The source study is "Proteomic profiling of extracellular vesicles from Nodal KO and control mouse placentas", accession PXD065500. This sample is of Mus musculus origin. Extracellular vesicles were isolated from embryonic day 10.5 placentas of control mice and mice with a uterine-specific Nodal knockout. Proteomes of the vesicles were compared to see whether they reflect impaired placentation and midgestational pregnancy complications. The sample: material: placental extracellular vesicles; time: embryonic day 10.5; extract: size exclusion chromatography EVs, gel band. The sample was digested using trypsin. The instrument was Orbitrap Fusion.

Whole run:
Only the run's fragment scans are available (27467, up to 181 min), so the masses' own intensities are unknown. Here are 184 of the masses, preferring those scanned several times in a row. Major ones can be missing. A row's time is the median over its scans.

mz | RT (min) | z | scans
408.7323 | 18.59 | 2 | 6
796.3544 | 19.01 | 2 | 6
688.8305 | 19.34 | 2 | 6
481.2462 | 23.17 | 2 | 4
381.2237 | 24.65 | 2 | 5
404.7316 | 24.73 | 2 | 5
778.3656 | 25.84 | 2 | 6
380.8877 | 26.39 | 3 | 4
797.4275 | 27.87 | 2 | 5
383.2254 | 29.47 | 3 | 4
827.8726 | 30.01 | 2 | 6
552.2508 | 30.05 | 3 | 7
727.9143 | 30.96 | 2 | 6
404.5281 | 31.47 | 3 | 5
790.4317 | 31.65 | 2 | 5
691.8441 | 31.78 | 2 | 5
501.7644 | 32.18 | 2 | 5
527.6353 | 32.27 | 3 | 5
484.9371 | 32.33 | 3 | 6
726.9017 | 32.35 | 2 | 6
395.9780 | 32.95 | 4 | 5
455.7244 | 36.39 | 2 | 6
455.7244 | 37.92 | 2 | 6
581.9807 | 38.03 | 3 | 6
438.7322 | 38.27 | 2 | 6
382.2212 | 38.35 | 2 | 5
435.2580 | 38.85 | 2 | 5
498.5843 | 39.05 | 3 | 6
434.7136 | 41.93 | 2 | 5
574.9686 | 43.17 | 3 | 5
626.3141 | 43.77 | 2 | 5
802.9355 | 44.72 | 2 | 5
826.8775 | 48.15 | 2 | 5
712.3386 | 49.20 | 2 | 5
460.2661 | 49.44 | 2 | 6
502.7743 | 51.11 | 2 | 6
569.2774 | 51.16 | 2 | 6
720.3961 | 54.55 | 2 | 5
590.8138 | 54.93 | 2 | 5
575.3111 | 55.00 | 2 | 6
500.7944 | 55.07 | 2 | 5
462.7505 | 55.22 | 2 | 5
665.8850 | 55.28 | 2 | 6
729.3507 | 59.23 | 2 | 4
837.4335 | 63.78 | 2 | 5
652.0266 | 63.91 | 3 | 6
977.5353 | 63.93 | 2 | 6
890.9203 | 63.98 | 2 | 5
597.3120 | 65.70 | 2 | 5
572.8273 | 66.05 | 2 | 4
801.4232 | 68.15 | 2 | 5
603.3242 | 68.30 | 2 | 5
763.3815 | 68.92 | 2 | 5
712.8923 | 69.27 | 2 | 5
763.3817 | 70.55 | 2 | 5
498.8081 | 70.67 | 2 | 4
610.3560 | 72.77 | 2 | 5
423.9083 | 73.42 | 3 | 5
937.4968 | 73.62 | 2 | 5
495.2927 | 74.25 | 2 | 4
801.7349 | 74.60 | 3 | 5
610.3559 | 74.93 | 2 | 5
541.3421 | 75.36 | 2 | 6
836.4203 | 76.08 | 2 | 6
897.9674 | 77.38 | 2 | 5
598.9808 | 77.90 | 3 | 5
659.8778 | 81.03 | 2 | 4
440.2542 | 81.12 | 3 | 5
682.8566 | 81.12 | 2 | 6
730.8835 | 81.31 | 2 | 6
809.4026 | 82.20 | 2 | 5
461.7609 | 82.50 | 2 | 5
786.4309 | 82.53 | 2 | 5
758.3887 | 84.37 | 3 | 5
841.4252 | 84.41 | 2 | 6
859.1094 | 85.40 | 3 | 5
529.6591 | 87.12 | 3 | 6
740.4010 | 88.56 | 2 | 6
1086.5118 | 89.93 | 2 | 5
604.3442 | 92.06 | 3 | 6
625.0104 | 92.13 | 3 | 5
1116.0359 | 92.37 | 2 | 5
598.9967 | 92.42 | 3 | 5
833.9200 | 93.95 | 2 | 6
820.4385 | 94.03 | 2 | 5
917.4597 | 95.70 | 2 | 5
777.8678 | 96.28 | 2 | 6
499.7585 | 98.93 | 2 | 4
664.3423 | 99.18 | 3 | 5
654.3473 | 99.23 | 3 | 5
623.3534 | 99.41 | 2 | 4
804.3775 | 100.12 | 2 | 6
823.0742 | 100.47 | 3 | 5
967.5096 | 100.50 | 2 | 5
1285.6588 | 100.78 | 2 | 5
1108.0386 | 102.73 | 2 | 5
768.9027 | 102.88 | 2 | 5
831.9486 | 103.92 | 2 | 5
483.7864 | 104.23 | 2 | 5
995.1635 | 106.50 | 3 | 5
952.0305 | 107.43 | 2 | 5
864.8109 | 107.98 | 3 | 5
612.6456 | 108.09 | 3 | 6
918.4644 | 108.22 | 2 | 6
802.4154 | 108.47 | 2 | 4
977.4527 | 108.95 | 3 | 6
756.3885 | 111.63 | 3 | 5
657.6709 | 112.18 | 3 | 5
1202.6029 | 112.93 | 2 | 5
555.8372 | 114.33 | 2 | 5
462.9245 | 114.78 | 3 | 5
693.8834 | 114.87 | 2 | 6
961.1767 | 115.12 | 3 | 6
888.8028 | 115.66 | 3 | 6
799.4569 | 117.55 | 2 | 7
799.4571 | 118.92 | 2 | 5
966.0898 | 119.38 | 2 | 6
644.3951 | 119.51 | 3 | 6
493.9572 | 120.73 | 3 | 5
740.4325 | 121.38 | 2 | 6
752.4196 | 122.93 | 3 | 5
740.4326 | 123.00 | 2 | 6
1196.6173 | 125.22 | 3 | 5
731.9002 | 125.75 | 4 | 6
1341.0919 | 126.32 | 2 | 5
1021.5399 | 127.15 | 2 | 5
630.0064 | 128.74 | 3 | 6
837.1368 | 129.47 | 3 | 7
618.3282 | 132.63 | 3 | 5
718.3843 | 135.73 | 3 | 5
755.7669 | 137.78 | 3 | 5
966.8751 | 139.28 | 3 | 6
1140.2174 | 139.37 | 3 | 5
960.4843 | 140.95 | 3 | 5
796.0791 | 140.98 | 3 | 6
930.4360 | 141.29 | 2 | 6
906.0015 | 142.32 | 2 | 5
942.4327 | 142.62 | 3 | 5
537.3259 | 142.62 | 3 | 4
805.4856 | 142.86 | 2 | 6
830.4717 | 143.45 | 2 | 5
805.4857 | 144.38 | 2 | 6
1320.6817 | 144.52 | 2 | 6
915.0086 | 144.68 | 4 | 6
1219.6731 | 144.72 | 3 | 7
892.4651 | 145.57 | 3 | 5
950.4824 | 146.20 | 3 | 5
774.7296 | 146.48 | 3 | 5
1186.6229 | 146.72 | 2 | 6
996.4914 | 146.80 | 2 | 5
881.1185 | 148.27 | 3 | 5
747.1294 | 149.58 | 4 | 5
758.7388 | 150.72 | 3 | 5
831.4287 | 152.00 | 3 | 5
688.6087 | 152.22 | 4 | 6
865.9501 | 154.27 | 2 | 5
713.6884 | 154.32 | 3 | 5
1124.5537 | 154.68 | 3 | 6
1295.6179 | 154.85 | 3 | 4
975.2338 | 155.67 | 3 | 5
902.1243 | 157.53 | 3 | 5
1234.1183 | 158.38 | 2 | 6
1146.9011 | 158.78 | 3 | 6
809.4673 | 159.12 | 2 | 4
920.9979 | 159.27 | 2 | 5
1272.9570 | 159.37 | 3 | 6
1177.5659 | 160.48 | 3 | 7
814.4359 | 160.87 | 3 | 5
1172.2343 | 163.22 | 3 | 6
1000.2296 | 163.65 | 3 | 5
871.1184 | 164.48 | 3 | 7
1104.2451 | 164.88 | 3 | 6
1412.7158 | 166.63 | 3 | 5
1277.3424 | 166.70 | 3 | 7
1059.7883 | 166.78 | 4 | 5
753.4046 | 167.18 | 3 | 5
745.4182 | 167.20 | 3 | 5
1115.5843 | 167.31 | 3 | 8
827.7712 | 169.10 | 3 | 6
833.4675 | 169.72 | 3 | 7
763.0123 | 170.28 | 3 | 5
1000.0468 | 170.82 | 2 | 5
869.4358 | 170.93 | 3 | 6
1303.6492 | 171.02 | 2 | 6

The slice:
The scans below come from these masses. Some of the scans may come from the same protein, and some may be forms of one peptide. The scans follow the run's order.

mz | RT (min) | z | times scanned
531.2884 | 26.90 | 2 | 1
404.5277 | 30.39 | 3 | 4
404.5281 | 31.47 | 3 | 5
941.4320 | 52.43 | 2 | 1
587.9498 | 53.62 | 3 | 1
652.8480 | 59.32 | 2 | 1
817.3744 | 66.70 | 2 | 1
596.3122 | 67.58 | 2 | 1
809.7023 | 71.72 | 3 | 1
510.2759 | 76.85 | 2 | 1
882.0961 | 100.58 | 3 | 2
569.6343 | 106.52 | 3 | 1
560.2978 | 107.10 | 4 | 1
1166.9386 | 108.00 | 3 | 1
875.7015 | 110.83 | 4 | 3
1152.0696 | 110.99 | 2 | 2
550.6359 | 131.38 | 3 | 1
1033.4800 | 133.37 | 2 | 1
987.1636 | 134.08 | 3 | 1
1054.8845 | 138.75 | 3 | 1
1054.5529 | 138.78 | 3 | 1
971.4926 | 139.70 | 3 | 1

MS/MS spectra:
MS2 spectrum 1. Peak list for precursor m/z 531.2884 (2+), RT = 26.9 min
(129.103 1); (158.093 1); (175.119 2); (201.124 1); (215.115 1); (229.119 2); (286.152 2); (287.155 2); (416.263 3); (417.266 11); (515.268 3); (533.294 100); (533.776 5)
Explained peaks:
  158.093 y1-NH3
  175.119 y1
  229.119 b5++
  417.266 y3
Best match: KSSPGTSNKR [90%]
Source protein: Ras GTPase-activating protein 1 (Rasa1, E9PYG6)

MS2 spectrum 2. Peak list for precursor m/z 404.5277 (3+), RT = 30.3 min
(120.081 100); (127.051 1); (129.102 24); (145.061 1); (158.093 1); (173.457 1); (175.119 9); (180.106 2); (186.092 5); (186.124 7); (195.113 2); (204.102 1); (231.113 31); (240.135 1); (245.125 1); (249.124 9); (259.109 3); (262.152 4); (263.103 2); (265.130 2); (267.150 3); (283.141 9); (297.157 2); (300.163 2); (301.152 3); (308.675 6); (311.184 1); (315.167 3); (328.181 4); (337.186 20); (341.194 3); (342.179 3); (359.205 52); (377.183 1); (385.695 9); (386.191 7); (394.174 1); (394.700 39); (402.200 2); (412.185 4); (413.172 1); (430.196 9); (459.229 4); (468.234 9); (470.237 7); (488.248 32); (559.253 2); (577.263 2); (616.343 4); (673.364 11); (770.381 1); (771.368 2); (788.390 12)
Explained peaks:
  120.081 F immonium
  158.093 y1-NH3
  175.119 y1
  180.106 y3++
  186.124 GK internal
  245.125 y2-NH3
  249.124 a2
  259.109 b2-H2O
  262.152 y2
  263.103 FN[Deamidated] internal
  297.157 GKE-H2O internal
  300.163 y5-NH3++
  301.152 N[Deamidated]GK internal
  308.675 y5++
  315.167 GKE internal
  328.181 y6-H2O++
  337.186 y6++
  341.194 y3-H2O
  342.179 y3-NH3
  359.205 y3
  385.695 y7-H2O++
  386.191 y7-NH3++
  394.700 y7++
  430.196 N[Deamidated]GKE internal
  459.229 y8-H2O++
  468.234 y8++
  470.237 y4-H2O
  488.248 y4
  616.343 y5
  673.364 y6
  770.381 y7-H2O
  771.368 y7-NH3
  788.390 y7
Best match: EFFN[Deamidated]GKEPSR [40%]
Source protein: Endoplasmic reticulum chaperone BiP (Hspa5, P20029), if the peptide is right

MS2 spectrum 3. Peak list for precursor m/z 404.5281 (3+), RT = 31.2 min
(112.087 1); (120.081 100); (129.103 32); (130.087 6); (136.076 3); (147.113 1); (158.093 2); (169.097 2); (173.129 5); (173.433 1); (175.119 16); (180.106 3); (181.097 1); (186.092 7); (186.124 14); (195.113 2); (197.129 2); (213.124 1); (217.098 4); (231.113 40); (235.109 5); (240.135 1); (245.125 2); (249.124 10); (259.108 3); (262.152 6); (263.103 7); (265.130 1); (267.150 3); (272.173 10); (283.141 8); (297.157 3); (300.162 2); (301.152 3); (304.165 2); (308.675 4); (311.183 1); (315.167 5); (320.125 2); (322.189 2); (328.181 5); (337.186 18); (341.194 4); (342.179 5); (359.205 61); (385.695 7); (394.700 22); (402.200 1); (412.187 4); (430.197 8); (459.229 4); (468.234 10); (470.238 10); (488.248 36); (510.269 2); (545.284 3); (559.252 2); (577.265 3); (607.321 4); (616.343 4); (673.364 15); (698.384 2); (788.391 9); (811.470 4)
Explained peaks:
  112.087 R-NH3 immonium
  120.081 F immonium
  158.093 y1-NH3
  175.119 y1
  180.106 y3++
  186.124 GK internal
  235.109 FN[Deamidated]-CO internal
  245.125 y2-NH3
  249.124 a2
  259.108 b2-H2O
  262.152 y2
  263.103 FN[Deamidated] internal
  297.157 GKE-H2O internal
  300.162 y5-NH3++
  301.152 N[Deamidated]GK internal
  308.675 y5++
  315.167 GKE internal
  320.125 FN[Deamidated]G internal
  328.181 y6-H2O++
  337.186 y6++
  341.194 y3-H2O
  342.179 y3-NH3
  359.205 y3
  385.695 y7-H2O++
  394.700 y7++
  430.197 N[Deamidated]GKE internal
  459.229 y8-H2O++
  468.234 y8++
  470.238 y4-H2O
  488.248 y4
  616.343 y5
  673.364 y6
  788.391 y7
Best match: EFFN[Deamidated]GKEPSR [40%]
Source protein: Endoplasmic reticulum chaperone BiP (Hspa5, P20029), if the peptide is right

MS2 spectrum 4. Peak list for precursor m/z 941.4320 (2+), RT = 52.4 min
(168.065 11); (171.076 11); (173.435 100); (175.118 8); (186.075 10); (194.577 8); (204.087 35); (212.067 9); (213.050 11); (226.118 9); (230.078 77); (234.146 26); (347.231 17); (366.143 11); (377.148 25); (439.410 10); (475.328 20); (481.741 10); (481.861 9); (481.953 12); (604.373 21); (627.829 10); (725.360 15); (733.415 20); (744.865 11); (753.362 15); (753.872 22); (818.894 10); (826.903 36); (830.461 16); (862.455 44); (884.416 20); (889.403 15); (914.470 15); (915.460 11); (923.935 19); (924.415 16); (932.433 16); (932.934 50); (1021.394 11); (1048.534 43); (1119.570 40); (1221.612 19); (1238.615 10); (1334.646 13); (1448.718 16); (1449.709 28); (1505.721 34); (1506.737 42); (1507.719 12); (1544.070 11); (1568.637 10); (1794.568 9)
Explained peaks:
  212.067 b2-H2O
  213.050 b2-NH3
  230.078 b2
  234.146 y2
  347.231 y3
  377.148 b3
  475.328 y4
  604.373 y5
  733.415 y6
  744.865 y14-NH3++
  753.362 y14++
  753.872 y14++ 13C
  826.903 y15++
  862.455 y7
  932.433 precursor-H2O++
  932.934 precursor-NH3++
  1048.534 y8
  1119.570 y9
  1334.646 y11
  1448.718 y13
  1449.709 y13 13C
  1505.721 y14
  1506.737 y14 13C
  1507.719 y14 13C2
Best match: DNFGGGNTAWEEEKLSK [99%]
Source protein: Protein disulfide isomerase Creld1 (Creld1, Q91XD7)

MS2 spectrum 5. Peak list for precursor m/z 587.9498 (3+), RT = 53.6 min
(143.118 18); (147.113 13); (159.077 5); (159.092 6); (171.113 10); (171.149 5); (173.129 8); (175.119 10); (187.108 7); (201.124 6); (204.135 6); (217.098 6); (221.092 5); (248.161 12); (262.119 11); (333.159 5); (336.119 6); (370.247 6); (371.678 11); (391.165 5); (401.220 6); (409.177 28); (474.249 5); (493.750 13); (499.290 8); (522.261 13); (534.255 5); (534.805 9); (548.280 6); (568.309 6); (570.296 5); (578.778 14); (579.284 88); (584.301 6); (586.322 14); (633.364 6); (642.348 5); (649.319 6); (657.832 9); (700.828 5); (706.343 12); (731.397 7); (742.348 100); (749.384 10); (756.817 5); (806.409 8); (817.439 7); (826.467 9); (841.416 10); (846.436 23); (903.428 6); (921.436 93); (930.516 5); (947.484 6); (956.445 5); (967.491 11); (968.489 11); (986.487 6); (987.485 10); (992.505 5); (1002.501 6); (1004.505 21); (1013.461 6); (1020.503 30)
Explained peaks:
  143.118 GI-CO internal
  147.113 y1
  171.113 GI internal
  221.092 YG internal
  248.161 y2
  336.119 YGD internal
  370.247 b3
  371.678 y6++
  391.165 y3-H2O
  409.177 y3
  499.290 b4
  522.261 y4
  568.309 b5-H2O
  579.284 y5
  586.322 b5
  742.348 y6
  749.384 b6
  806.409 b7
  841.416 y7
  903.428 b8-H2O
  921.436 b8
  956.445 y8
  992.505 a9
  1002.501 b9-H2O
  1013.461 y9
  1020.503 b9
Best match: KIQESYGDVYGIC[+58.0055]TK [90%]
Source protein: Plasma membrane calcium-transporting ATPase 1 (Atp2b1, G5E829)

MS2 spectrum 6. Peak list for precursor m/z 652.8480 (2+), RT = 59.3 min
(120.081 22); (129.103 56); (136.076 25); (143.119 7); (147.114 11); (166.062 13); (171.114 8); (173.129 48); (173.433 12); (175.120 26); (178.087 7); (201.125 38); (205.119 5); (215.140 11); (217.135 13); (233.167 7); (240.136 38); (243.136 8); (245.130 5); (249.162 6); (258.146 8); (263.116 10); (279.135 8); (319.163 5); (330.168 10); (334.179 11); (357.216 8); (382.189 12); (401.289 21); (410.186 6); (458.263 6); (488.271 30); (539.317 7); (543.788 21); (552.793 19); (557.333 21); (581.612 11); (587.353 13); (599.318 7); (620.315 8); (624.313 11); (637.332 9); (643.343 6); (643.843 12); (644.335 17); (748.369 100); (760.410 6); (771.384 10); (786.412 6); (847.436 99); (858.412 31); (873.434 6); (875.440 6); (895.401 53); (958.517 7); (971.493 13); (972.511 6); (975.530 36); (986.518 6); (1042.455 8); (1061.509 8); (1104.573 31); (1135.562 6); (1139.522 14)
Explained peaks:
  173.129 a2
  175.120 y1
  201.125 b2
  215.140 LE-CO internal
  240.136 EK-H2O internal
  243.136 LE internal
  258.146 EK internal
  330.168 b3
  357.216 EKV internal
  401.289 y3
  458.263 b4
  488.271 y8++
  539.317 b5-H2O
  543.788 y9-H2O++
  552.793 y9++
  557.333 b5
  587.353 y5
  643.843 precursor-H2O++
  644.335 precursor-NH3++
  748.369 y6
  847.436 y7
  958.517 y8-NH3
  975.530 y8
  1104.573 y9
Best match: SLEKVC[+58.0055]ADLIR [90%]
Source protein: Small ribosomal subunit protein uS10 (Rps20, P60867)

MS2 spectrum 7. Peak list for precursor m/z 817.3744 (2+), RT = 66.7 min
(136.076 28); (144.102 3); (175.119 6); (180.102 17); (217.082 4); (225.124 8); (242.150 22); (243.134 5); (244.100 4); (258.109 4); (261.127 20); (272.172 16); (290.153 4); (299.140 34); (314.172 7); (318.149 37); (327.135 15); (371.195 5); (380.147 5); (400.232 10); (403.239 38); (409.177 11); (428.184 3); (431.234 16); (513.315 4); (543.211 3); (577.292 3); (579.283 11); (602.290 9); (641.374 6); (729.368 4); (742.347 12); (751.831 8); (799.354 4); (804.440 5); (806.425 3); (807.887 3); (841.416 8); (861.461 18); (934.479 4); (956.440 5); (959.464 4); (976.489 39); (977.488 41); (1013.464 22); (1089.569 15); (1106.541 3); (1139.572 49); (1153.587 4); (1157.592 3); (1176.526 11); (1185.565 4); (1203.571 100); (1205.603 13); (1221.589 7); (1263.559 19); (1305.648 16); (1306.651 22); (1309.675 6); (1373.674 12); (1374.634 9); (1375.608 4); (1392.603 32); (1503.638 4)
Against scan 5, the neutral mass is about 128.09 Da lighter. The peaks in common include scan 5's y3, y5, y6, y7, y8 and y9. Moved by the same mass: scan 5's b3 to 242.150 (b2 here), b4 to 371.195 (b3 here).
Explained peaks:
  136.076 Y immonium
  225.124 b2-NH3
  242.150 b2
  371.195 b3
  380.147 ESY internal
  409.177 y3
  579.283 y5
  742.347 y6
  751.831 y13-H2O++
  841.416 y7
  956.440 y8
  1013.464 y9
  1176.526 y10
  1263.559 y11
  1392.603 y12
  1503.638 y13-NH3
Best match: IQESYGDVYGIC[+58.0055]TK [90%]
Source protein: Plasma membrane calcium-transporting ATPase 1 (Atp2b1, G5E829)
Apparently also in the isolation window: YYTDLNGYQIQPR/2 at m/z 815.90, with y1 175.119, y2 272.172, b2 327.135, y3 400.232, b3 428.184, y4 513.315, b4 543.211, y5 641.374, y6 804.440, y7 861.461

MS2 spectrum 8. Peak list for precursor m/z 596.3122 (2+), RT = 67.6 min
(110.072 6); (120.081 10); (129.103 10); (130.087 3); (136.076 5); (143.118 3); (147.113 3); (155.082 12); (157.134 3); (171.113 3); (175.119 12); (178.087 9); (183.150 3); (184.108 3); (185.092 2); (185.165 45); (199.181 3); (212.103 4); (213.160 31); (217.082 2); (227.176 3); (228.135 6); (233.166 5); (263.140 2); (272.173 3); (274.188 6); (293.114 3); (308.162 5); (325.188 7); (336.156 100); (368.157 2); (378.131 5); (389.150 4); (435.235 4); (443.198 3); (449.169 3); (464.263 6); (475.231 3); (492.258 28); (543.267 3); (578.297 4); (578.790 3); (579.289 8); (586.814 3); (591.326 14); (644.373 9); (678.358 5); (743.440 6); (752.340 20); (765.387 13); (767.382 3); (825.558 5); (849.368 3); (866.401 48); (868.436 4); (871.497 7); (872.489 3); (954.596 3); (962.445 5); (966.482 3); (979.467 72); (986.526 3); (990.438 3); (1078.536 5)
Explained peaks:
  136.076 Y immonium
  155.082 GP internal
  175.119 y1
  185.165 a2
  213.160 b2
  228.135 LN internal
  368.157 y6-NH3++
  389.150 LNC[+58.0055] internal
  435.235 y3
  475.231 y4-NH3
  492.258 y4
  591.326 y5
  752.340 y6
  962.445 y8-NH3
  979.467 y8
  1078.536 y9
Best match: LVLNC[+58.0055]VGPYR [90%]
Source protein: Saccharopine dehydrogenase-like oxidoreductase (Sccpdh, Q8R127)

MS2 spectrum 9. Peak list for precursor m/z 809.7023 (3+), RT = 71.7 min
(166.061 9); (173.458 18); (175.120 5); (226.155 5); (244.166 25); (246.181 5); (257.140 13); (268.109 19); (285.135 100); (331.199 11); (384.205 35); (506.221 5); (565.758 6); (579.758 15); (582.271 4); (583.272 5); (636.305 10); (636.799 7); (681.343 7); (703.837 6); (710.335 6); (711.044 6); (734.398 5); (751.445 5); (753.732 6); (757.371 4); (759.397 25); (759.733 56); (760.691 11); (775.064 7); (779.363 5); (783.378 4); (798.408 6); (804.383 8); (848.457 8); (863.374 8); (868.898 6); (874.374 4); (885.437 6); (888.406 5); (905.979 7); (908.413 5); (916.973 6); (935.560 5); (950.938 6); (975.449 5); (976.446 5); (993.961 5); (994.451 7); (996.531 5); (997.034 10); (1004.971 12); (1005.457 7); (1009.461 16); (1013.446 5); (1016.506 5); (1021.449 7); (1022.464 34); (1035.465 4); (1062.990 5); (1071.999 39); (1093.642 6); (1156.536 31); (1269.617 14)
Explained peaks:
  226.155 y2-H2O
  244.166 y2
  257.140 a2
  285.135 b2
  331.199 y3
  384.205 b3
  579.758 b11++
  636.305 b12++
  636.799 b12++ 13C
  703.837 y12++
  760.691 y21+++
  779.363 y7
  863.374 b8
  868.898 y16++
  908.413 y8
  993.961 y18++
  994.451 y18++ 13C
  1009.461 y9
  1013.446 y19-H2O++
  1021.449 b10
  1022.464 y19++
  1062.990 y20-H2O++
  1071.999 y20++
  1156.536 y10
  1269.617 y11
Best match: FHVGSYGDTGHLFTESC[+58.0055]SISPK [90%]
Source protein: Testis-expressed protein 264 homolog (Tex264, E9Q137)

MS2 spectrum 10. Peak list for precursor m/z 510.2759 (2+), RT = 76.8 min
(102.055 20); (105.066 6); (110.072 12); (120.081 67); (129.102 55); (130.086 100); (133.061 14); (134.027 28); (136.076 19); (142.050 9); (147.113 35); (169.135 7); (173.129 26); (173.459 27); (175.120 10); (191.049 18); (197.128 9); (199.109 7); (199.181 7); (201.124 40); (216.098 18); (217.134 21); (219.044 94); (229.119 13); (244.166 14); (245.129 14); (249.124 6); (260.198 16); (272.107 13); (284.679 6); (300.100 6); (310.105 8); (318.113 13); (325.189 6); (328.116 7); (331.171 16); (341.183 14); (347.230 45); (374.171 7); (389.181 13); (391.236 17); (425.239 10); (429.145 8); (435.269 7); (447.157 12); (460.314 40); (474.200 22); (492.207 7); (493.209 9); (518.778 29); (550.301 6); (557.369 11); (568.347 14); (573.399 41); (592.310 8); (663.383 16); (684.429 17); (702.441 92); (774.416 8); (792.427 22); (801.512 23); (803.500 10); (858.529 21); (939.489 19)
Explained peaks:
  102.055 E immonium
  129.102 y1-H2O
  130.086 y1-NH3
  134.027 a1
  147.113 y1
  173.129 IS-CO internal
  191.049 a2
  201.124 IS internal
  219.044 b2
  229.119 VE internal
  260.198 y2
  300.100 b3-H2O
  318.113 b3
  347.230 y3
  429.145 b4-H2O
  447.157 b4
  460.314 y4
  573.399 y5
  684.429 y6-H2O
  702.441 y6
  801.512 y7
  858.529 y8
Best match: C[+58.0055]GVEIISLK [90%]
Source protein: Long-chain-fatty-acid--CoA ligase 1 (Acsl1, P41216)

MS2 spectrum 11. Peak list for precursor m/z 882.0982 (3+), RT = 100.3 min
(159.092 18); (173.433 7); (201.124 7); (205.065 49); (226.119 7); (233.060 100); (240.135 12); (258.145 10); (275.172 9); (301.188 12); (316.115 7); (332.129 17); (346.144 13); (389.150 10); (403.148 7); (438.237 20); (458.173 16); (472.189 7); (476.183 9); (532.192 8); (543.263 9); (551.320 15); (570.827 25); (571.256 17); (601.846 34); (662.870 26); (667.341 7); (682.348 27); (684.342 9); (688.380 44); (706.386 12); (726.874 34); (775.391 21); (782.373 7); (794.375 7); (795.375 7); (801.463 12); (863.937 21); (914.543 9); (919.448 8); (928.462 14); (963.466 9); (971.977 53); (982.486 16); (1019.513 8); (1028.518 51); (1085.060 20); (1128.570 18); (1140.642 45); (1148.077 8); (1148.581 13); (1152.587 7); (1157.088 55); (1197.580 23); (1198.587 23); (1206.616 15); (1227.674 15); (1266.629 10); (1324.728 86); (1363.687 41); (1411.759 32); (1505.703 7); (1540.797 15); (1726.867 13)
Explained peaks:
  201.124 SI internal
  205.065 a2
  233.060 b2
  258.145 y2-NH3
  275.172 y2
  316.115 EGE internal
  332.129 b3
  389.150 b4
  403.148 SEGE internal
  438.237 y3
  458.173 b5-H2O
  476.183 b5
  551.320 y4
  570.827 y9++
  571.256 b6-H2O
  662.870 y11++
  684.342 b7-H2O
  688.380 y5
  706.386 y12++
  801.463 y6
  863.937 y15++
  914.543 y7
  919.448 y16-H2O++
  928.462 y16++
  963.466 y17-NH3++
  971.977 y17++
  1019.513 y18-H2O++
  1028.518 y18++
  1085.060 y19++
  1128.570 y20++
  1140.642 y9
  1148.077 y21-H2O++
  1148.581 y21-NH3++
  1157.088 y21++
  1206.616 y22++
  1227.674 y10
  1324.728 y11
  1411.759 y12
  1540.797 y13
  1726.867 y15
Best match: C[+58.0055]AVGSILSEGEESPSPELIHLYQK [90%]
Source protein: Testis-expressed protein 264 homolog (Tex264, E9Q137)

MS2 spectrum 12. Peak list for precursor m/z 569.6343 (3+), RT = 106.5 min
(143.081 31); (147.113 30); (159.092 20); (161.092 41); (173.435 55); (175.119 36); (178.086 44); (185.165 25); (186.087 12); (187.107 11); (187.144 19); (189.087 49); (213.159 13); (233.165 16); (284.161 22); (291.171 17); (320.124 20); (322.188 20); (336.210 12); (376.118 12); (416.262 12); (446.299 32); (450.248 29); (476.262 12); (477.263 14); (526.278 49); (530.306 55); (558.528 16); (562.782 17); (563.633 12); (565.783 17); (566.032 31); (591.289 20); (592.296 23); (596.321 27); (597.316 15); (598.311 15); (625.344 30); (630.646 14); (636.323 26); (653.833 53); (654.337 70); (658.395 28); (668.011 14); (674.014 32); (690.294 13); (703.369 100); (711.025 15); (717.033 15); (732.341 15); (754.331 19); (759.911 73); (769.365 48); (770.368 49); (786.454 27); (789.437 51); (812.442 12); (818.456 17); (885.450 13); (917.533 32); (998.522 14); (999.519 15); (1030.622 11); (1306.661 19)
Explained peaks:
  147.113 y1
  161.092 a2
  189.087 b2
  284.161 b3-H2O
  376.118 VDC[+58.0055] internal
  446.299 y4
  563.633 precursor-H2O+++
  596.321 y10++
  653.833 y11++
  654.337 y11++ 13C
  703.369 y12++
  759.911 y13++
  789.437 y7
  917.533 y8
  1030.622 y9
  1306.661 y11
Best match: STIVDC[+58.0055]LKDLDVSIK [90%]
Source protein: AP-1 complex subunit gamma-1 (Ap1g1, P22892)

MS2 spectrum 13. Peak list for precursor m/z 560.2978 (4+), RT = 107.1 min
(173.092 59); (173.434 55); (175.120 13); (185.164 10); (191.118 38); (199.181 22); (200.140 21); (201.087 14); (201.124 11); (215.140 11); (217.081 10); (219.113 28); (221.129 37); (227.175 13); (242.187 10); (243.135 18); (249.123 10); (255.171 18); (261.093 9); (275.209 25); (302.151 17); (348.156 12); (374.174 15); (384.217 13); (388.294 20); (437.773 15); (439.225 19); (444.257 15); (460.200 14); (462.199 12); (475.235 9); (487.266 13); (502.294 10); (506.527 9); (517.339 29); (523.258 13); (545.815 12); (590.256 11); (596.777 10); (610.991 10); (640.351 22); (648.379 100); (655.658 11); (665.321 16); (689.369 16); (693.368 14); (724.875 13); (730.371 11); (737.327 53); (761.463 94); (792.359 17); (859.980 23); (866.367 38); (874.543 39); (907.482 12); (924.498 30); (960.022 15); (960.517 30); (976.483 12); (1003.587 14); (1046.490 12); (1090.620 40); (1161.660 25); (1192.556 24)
Explained peaks:
  173.092 b2
  191.118 FA-CO internal
  199.181 II-CO internal
  201.087 AE internal
  215.140 EI-CO internal
  217.081 SE internal
  219.113 FA internal
  221.129 TF-CO internal
  227.175 II internal
  242.187 IK internal
  243.135 EI internal
  249.123 TF internal
  261.093 ME internal
  275.209 y2
  302.151 b3-H2O
  348.156 FAE internal
  374.174 IME internal
  388.294 y3
  437.773 y7++
  460.200 EDSK internal
  487.266 EIIM internal
  502.294 y8++
  517.339 y4
  545.815 y9++
  640.351 y17+++
  648.379 y5
  689.369 y18+++
  730.371 b14-H2O++
  761.463 y6
  859.980 y15++
  874.543 y7
  924.498 y16++
  960.022 y17++
  960.517 y17++ 13C
  1003.587 y8
  1090.620 y9
  1161.660 y10
Best match: ATFAEDSKNIASEIIMEIKK [99%]
Source protein: Endothelin-converting enzyme 1 (Ece1, Q4PZA2)

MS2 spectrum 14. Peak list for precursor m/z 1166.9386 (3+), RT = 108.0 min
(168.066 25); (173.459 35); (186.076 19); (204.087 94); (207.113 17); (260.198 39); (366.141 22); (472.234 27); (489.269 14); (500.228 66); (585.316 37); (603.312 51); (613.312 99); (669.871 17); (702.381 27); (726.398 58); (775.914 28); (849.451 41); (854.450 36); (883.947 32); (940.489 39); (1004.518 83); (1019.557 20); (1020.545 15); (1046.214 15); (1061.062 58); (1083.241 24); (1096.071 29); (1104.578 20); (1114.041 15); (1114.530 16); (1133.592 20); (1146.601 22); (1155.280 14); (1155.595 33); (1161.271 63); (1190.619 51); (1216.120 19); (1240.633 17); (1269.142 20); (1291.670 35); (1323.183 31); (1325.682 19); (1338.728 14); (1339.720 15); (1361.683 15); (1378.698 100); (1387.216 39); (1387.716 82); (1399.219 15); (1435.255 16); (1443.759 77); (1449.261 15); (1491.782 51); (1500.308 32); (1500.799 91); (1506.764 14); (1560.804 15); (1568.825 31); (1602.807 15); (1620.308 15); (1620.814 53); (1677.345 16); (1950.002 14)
Explained peaks:
  207.113 a2
  260.198 y2
  472.234 a4
  489.269 y4
  500.228 b4
  585.316 a5
  603.312 y5
  613.312 b5
  669.871 b11++
  702.381 y6
  726.398 b6
  775.914 b13++
  849.451 y7
  854.450 b7
  883.947 b15++
  940.489 b16++
  1004.518 b17++
  1019.557 y9
  1020.545 y9 13C
  1046.214 y28+++
  1061.062 b18++
  1096.071 b19-NH3++
  1104.578 b19++
  1133.592 y10
  1146.601 b20-NH3++
  1161.271 precursor-NH3+++
  1190.619 y11
  1216.120 y22++
  1240.633 b22++
  1269.142 b23++
  1291.670 y12
  1323.183 y24++
  1325.682 b24++
  1338.728 b11
  1339.720 b11 13C
  1361.683 y13-NH3
  1378.698 y13
  1387.216 y25++
  1387.716 y25++ 13C
  1399.219 b25++
  1435.255 y26-NH3++
  1443.759 y26++
  1491.782 y14
  1500.308 y27++
  1500.799 y27++ 13C
  1568.825 y28++
  1602.807 y15-NH3
  1620.308 b29++
  1620.814 b14-NH3
Best match: SFQHLLQTLNRPDSELQLSTGNGLFVNNDLK [99%]
Source protein: Alpha-1-antitrypsin 1-2 (Serpina1b, P22599) (or a close relative)

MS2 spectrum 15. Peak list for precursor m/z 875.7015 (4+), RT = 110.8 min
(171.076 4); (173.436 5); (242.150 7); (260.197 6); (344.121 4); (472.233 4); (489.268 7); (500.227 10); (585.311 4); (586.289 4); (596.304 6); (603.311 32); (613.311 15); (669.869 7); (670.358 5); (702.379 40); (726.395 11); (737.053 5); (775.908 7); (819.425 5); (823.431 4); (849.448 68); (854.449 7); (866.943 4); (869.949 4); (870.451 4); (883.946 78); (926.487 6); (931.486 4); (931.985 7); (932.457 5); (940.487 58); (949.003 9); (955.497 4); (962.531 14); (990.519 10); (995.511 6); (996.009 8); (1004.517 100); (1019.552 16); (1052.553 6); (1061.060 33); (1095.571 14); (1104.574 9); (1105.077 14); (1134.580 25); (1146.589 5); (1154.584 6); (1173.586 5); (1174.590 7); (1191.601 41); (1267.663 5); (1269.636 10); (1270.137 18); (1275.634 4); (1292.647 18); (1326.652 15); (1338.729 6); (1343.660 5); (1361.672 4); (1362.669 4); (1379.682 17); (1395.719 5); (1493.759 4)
Against scan 14, the neutral mass is about 0.98 Da heavier. The peaks in common include that scan's b18++, b19++, y2, y4, y5, y6, y7 and y9. Moved by the same mass, divided by the ion's charge: that scan's b23++ to 1269.636, y10 to 1134.580, y11 to 1191.601, y12 to 1292.647, y13 to 1379.682.
Explained peaks:
  242.150 LQ internal
  260.197 y2
  344.121 NND internal
  472.233 a4
  489.268 y4
  500.227 b4
  585.311 a5
  586.289 y5-NH3
  596.304 y11++
  603.311 y5
  613.311 b5
  669.869 b11++
  702.379 y6
  726.395 b6
  775.908 b13++
  819.425 b14++
  849.448 y7
  854.449 b7
  883.946 b15++
  931.486 b16-H2O++
  931.985 y17++
  940.487 b16++
  955.497 b8
  962.531 y8
  995.511 b17-H2O++
  996.009 b17-NH3++
  1004.517 b17++
  1019.552 y9
  1052.553 b18-NH3++
  1061.060 b18++
  1095.571 b19-H2O++
  1104.574 b19++
  1105.077 b19++ 13C
  1134.580 y10
  1146.589 b20-NH3++
  1173.586 y11-H2O
  1174.590 y11-H2O 13C
  1191.601 y11
  1269.636 b23++
  1270.137 b23++ 13C
  1275.634 y12-NH3
  1292.647 y12
  1338.729 b11
  1361.672 y13-H2O
  1362.669 y13-H2O 13C
  1379.682 y13
Best match: SFQHLLQTLNRPDSELQLSTGN[Deamidated]GLFVNNDLK [99%]
Source protein: Alpha-1-antitrypsin 1-2 (Serpina1b, P22599) (or a close relative)

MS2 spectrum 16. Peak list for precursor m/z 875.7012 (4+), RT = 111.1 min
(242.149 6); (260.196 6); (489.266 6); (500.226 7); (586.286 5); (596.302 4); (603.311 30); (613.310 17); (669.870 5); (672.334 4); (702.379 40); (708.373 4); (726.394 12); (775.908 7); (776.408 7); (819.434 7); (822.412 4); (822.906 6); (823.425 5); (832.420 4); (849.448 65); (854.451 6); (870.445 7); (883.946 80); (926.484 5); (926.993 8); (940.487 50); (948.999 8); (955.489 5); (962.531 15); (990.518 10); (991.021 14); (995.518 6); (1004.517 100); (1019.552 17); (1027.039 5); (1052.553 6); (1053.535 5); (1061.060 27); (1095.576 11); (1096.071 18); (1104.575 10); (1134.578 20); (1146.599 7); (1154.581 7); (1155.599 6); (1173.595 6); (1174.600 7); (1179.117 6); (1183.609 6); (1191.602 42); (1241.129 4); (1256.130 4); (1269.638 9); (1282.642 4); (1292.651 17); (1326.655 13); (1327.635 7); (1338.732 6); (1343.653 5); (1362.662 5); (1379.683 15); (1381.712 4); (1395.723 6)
Same precursor as scan 15 and at about the same time. Recurring here: scan 15's y7, y8, y9, y10, y11, y11++, y12 and y13.
Explained peaks:
  242.149 LQ internal
  260.196 y2
  489.266 y4
  500.226 b4
  586.286 y5-NH3
  596.302 y11++
  603.311 y5
  613.310 b5
  669.870 b11++
  702.379 y6
  726.394 b6
  775.908 b13++
  776.408 b13++ 13C
  832.420 y7-NH3
  849.448 y7
  854.451 b7
  883.946 b15++
  940.487 b16++
  962.531 y8
  995.518 b17-H2O++
  1004.517 b17++
  1019.552 y9
  1052.553 b18-NH3++
  1061.060 b18++
  1095.576 b19-H2O++
  1096.071 b19-NH3++
  1104.575 b19++
  1134.578 y10
  1173.595 y11-H2O
  1174.600 y11-H2O 13C
  1183.609 b21++
  1191.602 y11
  1241.129 b22++
  1269.638 b23++
  1292.651 y12
  1338.732 b11
  1362.662 y13-NH3
  1379.683 y13
Best match: SFQHLLQTLNRPDSELQLSTGN[Deamidated]GLFVNNDLK [99%]
Source protein: Alpha-1-antitrypsin 1-2 (Serpina1b, P22599) (or a close relative)

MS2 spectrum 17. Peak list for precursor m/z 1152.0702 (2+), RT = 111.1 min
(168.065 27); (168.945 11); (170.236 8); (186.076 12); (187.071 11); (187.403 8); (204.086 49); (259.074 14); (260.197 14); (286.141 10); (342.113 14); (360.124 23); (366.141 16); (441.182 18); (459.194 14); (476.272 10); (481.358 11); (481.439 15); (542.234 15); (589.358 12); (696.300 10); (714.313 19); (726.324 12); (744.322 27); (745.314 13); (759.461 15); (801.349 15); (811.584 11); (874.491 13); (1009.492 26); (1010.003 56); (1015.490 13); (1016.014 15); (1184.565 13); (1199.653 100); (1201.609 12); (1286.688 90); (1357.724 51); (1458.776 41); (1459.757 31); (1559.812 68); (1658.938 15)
Explained peaks:
  187.071 b2
  259.074 PC[+58.0055] internal
  260.197 y2
  286.141 b3
  342.113 PC[+58.0055]T-H2O internal
  360.124 PC[+58.0055]T internal
  459.194 VPC[+58.0055]T internal
  476.272 y4
  589.358 y5
  726.324 b7-H2O
  744.322 b7
  745.314 b7 13C
  759.461 y7
  874.491 y8
  1009.492 y19++
  1010.003 y19++ 13C
  1199.653 y11
  1286.688 y12
  1357.724 y13
  1458.776 y14
  1459.757 y14 13C
  1559.812 y15
Best match: GEVPC[+58.0055]TVTTASPLDDAVLSELK [90%]
Source protein: ATP synthase peripheral stalk subunit OSCP, mitochondrial (Atp5po, Q9DB20)

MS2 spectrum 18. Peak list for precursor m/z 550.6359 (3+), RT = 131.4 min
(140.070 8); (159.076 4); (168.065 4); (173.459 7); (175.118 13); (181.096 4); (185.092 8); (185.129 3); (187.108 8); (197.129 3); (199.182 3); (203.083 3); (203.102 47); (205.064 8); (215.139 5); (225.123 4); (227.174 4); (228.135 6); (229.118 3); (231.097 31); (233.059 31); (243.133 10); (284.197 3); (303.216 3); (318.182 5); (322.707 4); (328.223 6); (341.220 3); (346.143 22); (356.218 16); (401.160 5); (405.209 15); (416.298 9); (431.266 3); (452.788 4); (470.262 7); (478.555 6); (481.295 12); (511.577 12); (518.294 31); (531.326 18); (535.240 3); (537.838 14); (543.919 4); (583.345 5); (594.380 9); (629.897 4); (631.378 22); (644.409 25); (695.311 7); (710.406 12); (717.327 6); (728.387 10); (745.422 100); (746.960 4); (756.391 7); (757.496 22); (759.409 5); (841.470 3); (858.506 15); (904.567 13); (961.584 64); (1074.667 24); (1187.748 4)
Explained peaks:
  175.118 y1
  185.129 AL internal
  199.182 LL-CO internal
  203.102 a2
  205.064 C[+58.0055]A-CO internal
  227.174 LL internal
  229.118 LD internal
  231.097 b2
  233.059 C[+58.0055]A internal
  284.197 LLG internal
  303.216 y2
  318.182 LGF internal
  322.707 y5++
  346.143 C[+58.0055]AL internal
  416.298 y3
  431.266 LLGF internal
  452.788 y7++
  481.295 y8++
  531.326 y4
  537.838 y9++
  594.380 y10++
  629.897 y11++
  644.409 y5
  710.406 y12++
  757.496 y6
  904.567 y7
  961.584 y8
  1074.667 y9
  1187.748 y10
Best match: TEC[+58.0055]ALLGFLLDLKR [90%]
Source protein: Plasma membrane calcium-transporting ATPase 1 (Atp2b1, G5E829)

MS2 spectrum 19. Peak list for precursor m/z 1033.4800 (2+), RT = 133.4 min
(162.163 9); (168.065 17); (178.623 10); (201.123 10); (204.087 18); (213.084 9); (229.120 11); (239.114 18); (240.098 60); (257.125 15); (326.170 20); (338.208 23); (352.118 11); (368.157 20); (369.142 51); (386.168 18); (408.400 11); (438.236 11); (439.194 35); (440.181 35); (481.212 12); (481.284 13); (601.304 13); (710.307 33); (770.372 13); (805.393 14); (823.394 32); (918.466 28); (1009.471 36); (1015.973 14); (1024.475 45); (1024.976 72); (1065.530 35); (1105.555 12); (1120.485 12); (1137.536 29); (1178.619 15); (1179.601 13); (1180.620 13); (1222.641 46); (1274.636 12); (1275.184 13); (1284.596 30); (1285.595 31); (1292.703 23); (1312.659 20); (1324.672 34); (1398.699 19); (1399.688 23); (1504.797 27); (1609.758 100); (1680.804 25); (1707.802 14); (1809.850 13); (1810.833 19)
Explained peaks:
  201.123 SL internal
  213.084 PD internal
  229.120 DL internal
  239.114 b2-H2O
  240.098 b2-NH3
  257.125 b2
  326.170 PDL internal
  368.157 b3-H2O
  369.142 b3-NH3
  386.168 b3
  439.194 b4-H2O
  440.181 b4-NH3
  601.304 PDLFQ internal
  710.307 y6
  805.393 y13++
  823.394 y7
  1009.471 y8
  1024.475 precursor-H2O++
  1024.976 precursor-NH3++
  1137.536 y9
  1284.596 y10
  1285.595 y10 13C
  1609.758 y13
  1680.804 y14
  1809.850 y15
  1810.833 y15 13C
Best match: QQEAPDLFQWLC[+58.0055]SDSLK [90%]
Source protein: Protein disulfide isomerase Creld1 (Creld1, Q91XD7)

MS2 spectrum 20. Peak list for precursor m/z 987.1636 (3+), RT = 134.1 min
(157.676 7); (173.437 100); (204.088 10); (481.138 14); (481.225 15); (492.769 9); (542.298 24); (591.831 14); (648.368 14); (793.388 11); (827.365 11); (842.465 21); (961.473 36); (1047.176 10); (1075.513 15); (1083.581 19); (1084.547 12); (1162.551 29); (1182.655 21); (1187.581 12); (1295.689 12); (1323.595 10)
Explained peaks:
  542.298 b11++
  591.831 b12++
  648.368 b13++
  793.388 y7
  961.473 y9
  1075.513 y10
  1083.581 b11
  1162.551 y11
  1182.655 b12
Best match: LGRPSLSSEVGVIIC[+58.0055]DISNPASLDEMAK [90%]
Source protein: Saccharopine dehydrogenase-like oxidoreductase (Sccpdh, Q8R127)

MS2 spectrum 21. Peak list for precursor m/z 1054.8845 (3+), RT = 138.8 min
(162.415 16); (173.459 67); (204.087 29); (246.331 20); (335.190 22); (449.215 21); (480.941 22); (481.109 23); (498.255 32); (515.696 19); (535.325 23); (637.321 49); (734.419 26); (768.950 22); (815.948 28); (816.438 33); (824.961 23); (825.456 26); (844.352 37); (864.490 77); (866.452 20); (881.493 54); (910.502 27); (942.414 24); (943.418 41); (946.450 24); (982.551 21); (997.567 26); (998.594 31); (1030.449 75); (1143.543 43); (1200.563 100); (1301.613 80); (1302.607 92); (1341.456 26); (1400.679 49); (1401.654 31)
Explained peaks:
  335.190 y3
  498.255 y4
  535.325 PPNIL internal
  637.321 PEPEAI internal
  734.419 b14-H2O++
  815.948 b15-H2O++
  816.438 b15-NH3++
  824.961 b15++
  825.456 b15++ 13C
  844.352 y7
  864.490 b8
  881.493 b16++
  943.418 y8
  1030.449 y9
  1143.543 y10
  1200.563 y11
  1301.613 y12
  1302.607 y12 13C
  1400.679 y13
Best match: KVPEPEAIPPNILSYLVTGISVNC[+58.0055]AYTSK selected as M+1 [90%]
Source protein: Plasma membrane calcium-transporting ATPase 1 (Atp2b1, G5E829)

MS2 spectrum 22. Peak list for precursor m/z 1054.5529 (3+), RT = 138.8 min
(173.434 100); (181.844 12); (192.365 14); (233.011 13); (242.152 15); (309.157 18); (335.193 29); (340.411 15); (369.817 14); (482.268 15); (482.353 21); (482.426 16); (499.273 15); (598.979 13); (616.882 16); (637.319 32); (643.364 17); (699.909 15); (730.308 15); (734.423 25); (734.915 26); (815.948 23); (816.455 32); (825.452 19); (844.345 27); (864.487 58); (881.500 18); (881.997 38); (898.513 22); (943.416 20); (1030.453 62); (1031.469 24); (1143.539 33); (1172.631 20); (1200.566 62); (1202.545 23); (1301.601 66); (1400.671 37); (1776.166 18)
Explained peaks:
  309.157 PPN internal
  335.193 y3
  637.319 PEPEAI internal
  643.364 b12++
  699.909 b13++
  730.308 y6
  734.423 b14-H2O++
  734.915 b14-NH3++
  815.948 b15-H2O++
  816.455 b15-H2O++ 13C
  844.345 y7
  864.487 b8
  881.500 b16++
  943.416 y8
  1030.453 y9
  1031.469 y9 13C
  1143.539 y10
  1172.631 b11
  1200.566 y11
  1301.601 y12
  1400.671 y13
Best match: KVPEPEAIPPNILSYLVTGISVNC[+58.0055]AYTSK [90%]
Source protein: Plasma membrane calcium-transporting ATPase 1 (Atp2b1, G5E829)

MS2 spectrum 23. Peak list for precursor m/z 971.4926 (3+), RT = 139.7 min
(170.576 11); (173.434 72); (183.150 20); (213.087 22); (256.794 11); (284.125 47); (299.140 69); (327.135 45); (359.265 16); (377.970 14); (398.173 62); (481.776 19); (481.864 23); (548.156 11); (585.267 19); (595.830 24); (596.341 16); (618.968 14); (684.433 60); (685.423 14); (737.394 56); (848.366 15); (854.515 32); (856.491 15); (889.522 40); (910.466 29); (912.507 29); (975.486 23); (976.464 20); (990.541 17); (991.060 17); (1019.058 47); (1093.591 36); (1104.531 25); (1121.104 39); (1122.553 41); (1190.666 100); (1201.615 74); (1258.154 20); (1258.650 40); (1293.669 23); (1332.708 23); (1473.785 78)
Explained peaks:
  299.140 a2
  327.135 b2
  359.265 y3
  398.173 b3
  684.433 y6
  912.507 y17++
  990.541 y19++
  1019.058 y20++
  1121.104 y22++
  1201.615 y23++
  1258.154 y24++
  1258.650 y24++ 13C
  1293.669 y25++
Best match: YYALC[+58.0055]GFGGVLSC[+58.0055]GLTHTAVVPLDLVK [90%]
Source protein: Solute carrier family 25 member 3 (Slc25a3, Q8VEM8)

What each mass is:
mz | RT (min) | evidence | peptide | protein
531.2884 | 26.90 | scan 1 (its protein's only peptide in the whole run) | KSSPGTSNKR | Rasa1 (rests on one peptide)
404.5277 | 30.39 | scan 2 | EFFN[Deamidated]GKEPSR (only a guess) | Hspa5, if the peptide is right
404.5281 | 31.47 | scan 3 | EFFN[Deamidated]GKEPSR (only a guess) | Hspa5, if the peptide is right
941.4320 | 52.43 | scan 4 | DNFGGGNTAWEEEKLSK | Creld1
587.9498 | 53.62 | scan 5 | KIQESYGDVYGIC[+58.0055]TK | Atp2b1
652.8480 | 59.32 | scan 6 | SLEKVC[+58.0055]ADLIR | Rps20
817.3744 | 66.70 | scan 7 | IQESYGDVYGIC[+58.0055]TK | Atp2b1
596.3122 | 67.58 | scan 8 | LVLNC[+58.0055]VGPYR | Sccpdh
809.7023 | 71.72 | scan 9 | FHVGSYGDTGHLFTESC[+58.0055]SISPK | Tex264
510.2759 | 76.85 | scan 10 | C[+58.0055]GVEIISLK | Acsl1
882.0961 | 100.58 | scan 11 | C[+58.0055]AVGSILSEGEESPSPELIHLYQK | Tex264
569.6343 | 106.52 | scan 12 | STIVDC[+58.0055]LKDLDVSIK | Ap1g1
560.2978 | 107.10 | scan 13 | ATFAEDSKNIASEIIMEIKK | Ece1
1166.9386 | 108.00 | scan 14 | SFQHLLQTLNRPDSELQLSTGNGLFVNNDLK | Serpina1b (or a close relative)
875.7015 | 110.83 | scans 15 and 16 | SFQHLLQTLNRPDSELQLSTGN[Deamidated]GLFVNNDLK | Serpina1b (or a close relative)
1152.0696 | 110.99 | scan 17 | GEVPC[+58.0055]TVTTASPLDDAVLSELK | Atp5po
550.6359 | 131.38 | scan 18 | TEC[+58.0055]ALLGFLLDLKR | Atp2b1
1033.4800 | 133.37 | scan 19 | QQEAPDLFQWLC[+58.0055]SDSLK | Creld1
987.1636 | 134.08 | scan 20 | LGRPSLSSEVGVIIC[+58.0055]DISNPASLDEMAK | Sccpdh
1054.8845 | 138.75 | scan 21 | KVPEPEAIPPNILSYLVTGISVNC[+58.0055]AYTSK selected as M+1 | Atp2b1
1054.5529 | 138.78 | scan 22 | KVPEPEAIPPNILSYLVTGISVNC[+58.0055]AYTSK | Atp2b1
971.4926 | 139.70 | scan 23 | YYALC[+58.0055]GFGGVLSC[+58.0055]GLTHTAVVPLDLVK | Slc25a3

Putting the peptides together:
- Scans 4 and 19: 2 peptides of Protein disulfide isomerase Creld1 (Creld1, Q91XD7). These scans cover residues 66-82 and 124-140 of its 420 residues.
- Scans 5, 7, 18, 21 and 22: 4 peptides of Plasma membrane calcium-transporting ATPase 1 (Atp2b1, G5E829). These scans cover residues 48-62, 499-527 and 545-558 of its 1220 residues.
- Scans 8 and 20: 2 peptides of Saccharopine dehydrogenase-like oxidoreductase (Sccpdh, Q8R127). These scans cover residues 63-90 and 94-103 of its 429 residues.
- Scans 9 and 11: 2 peptides of Testis-expressed protein 264 homolog (Tex264, E9Q137). These scans cover residues 52-73 and 94-117 of its 309 residues.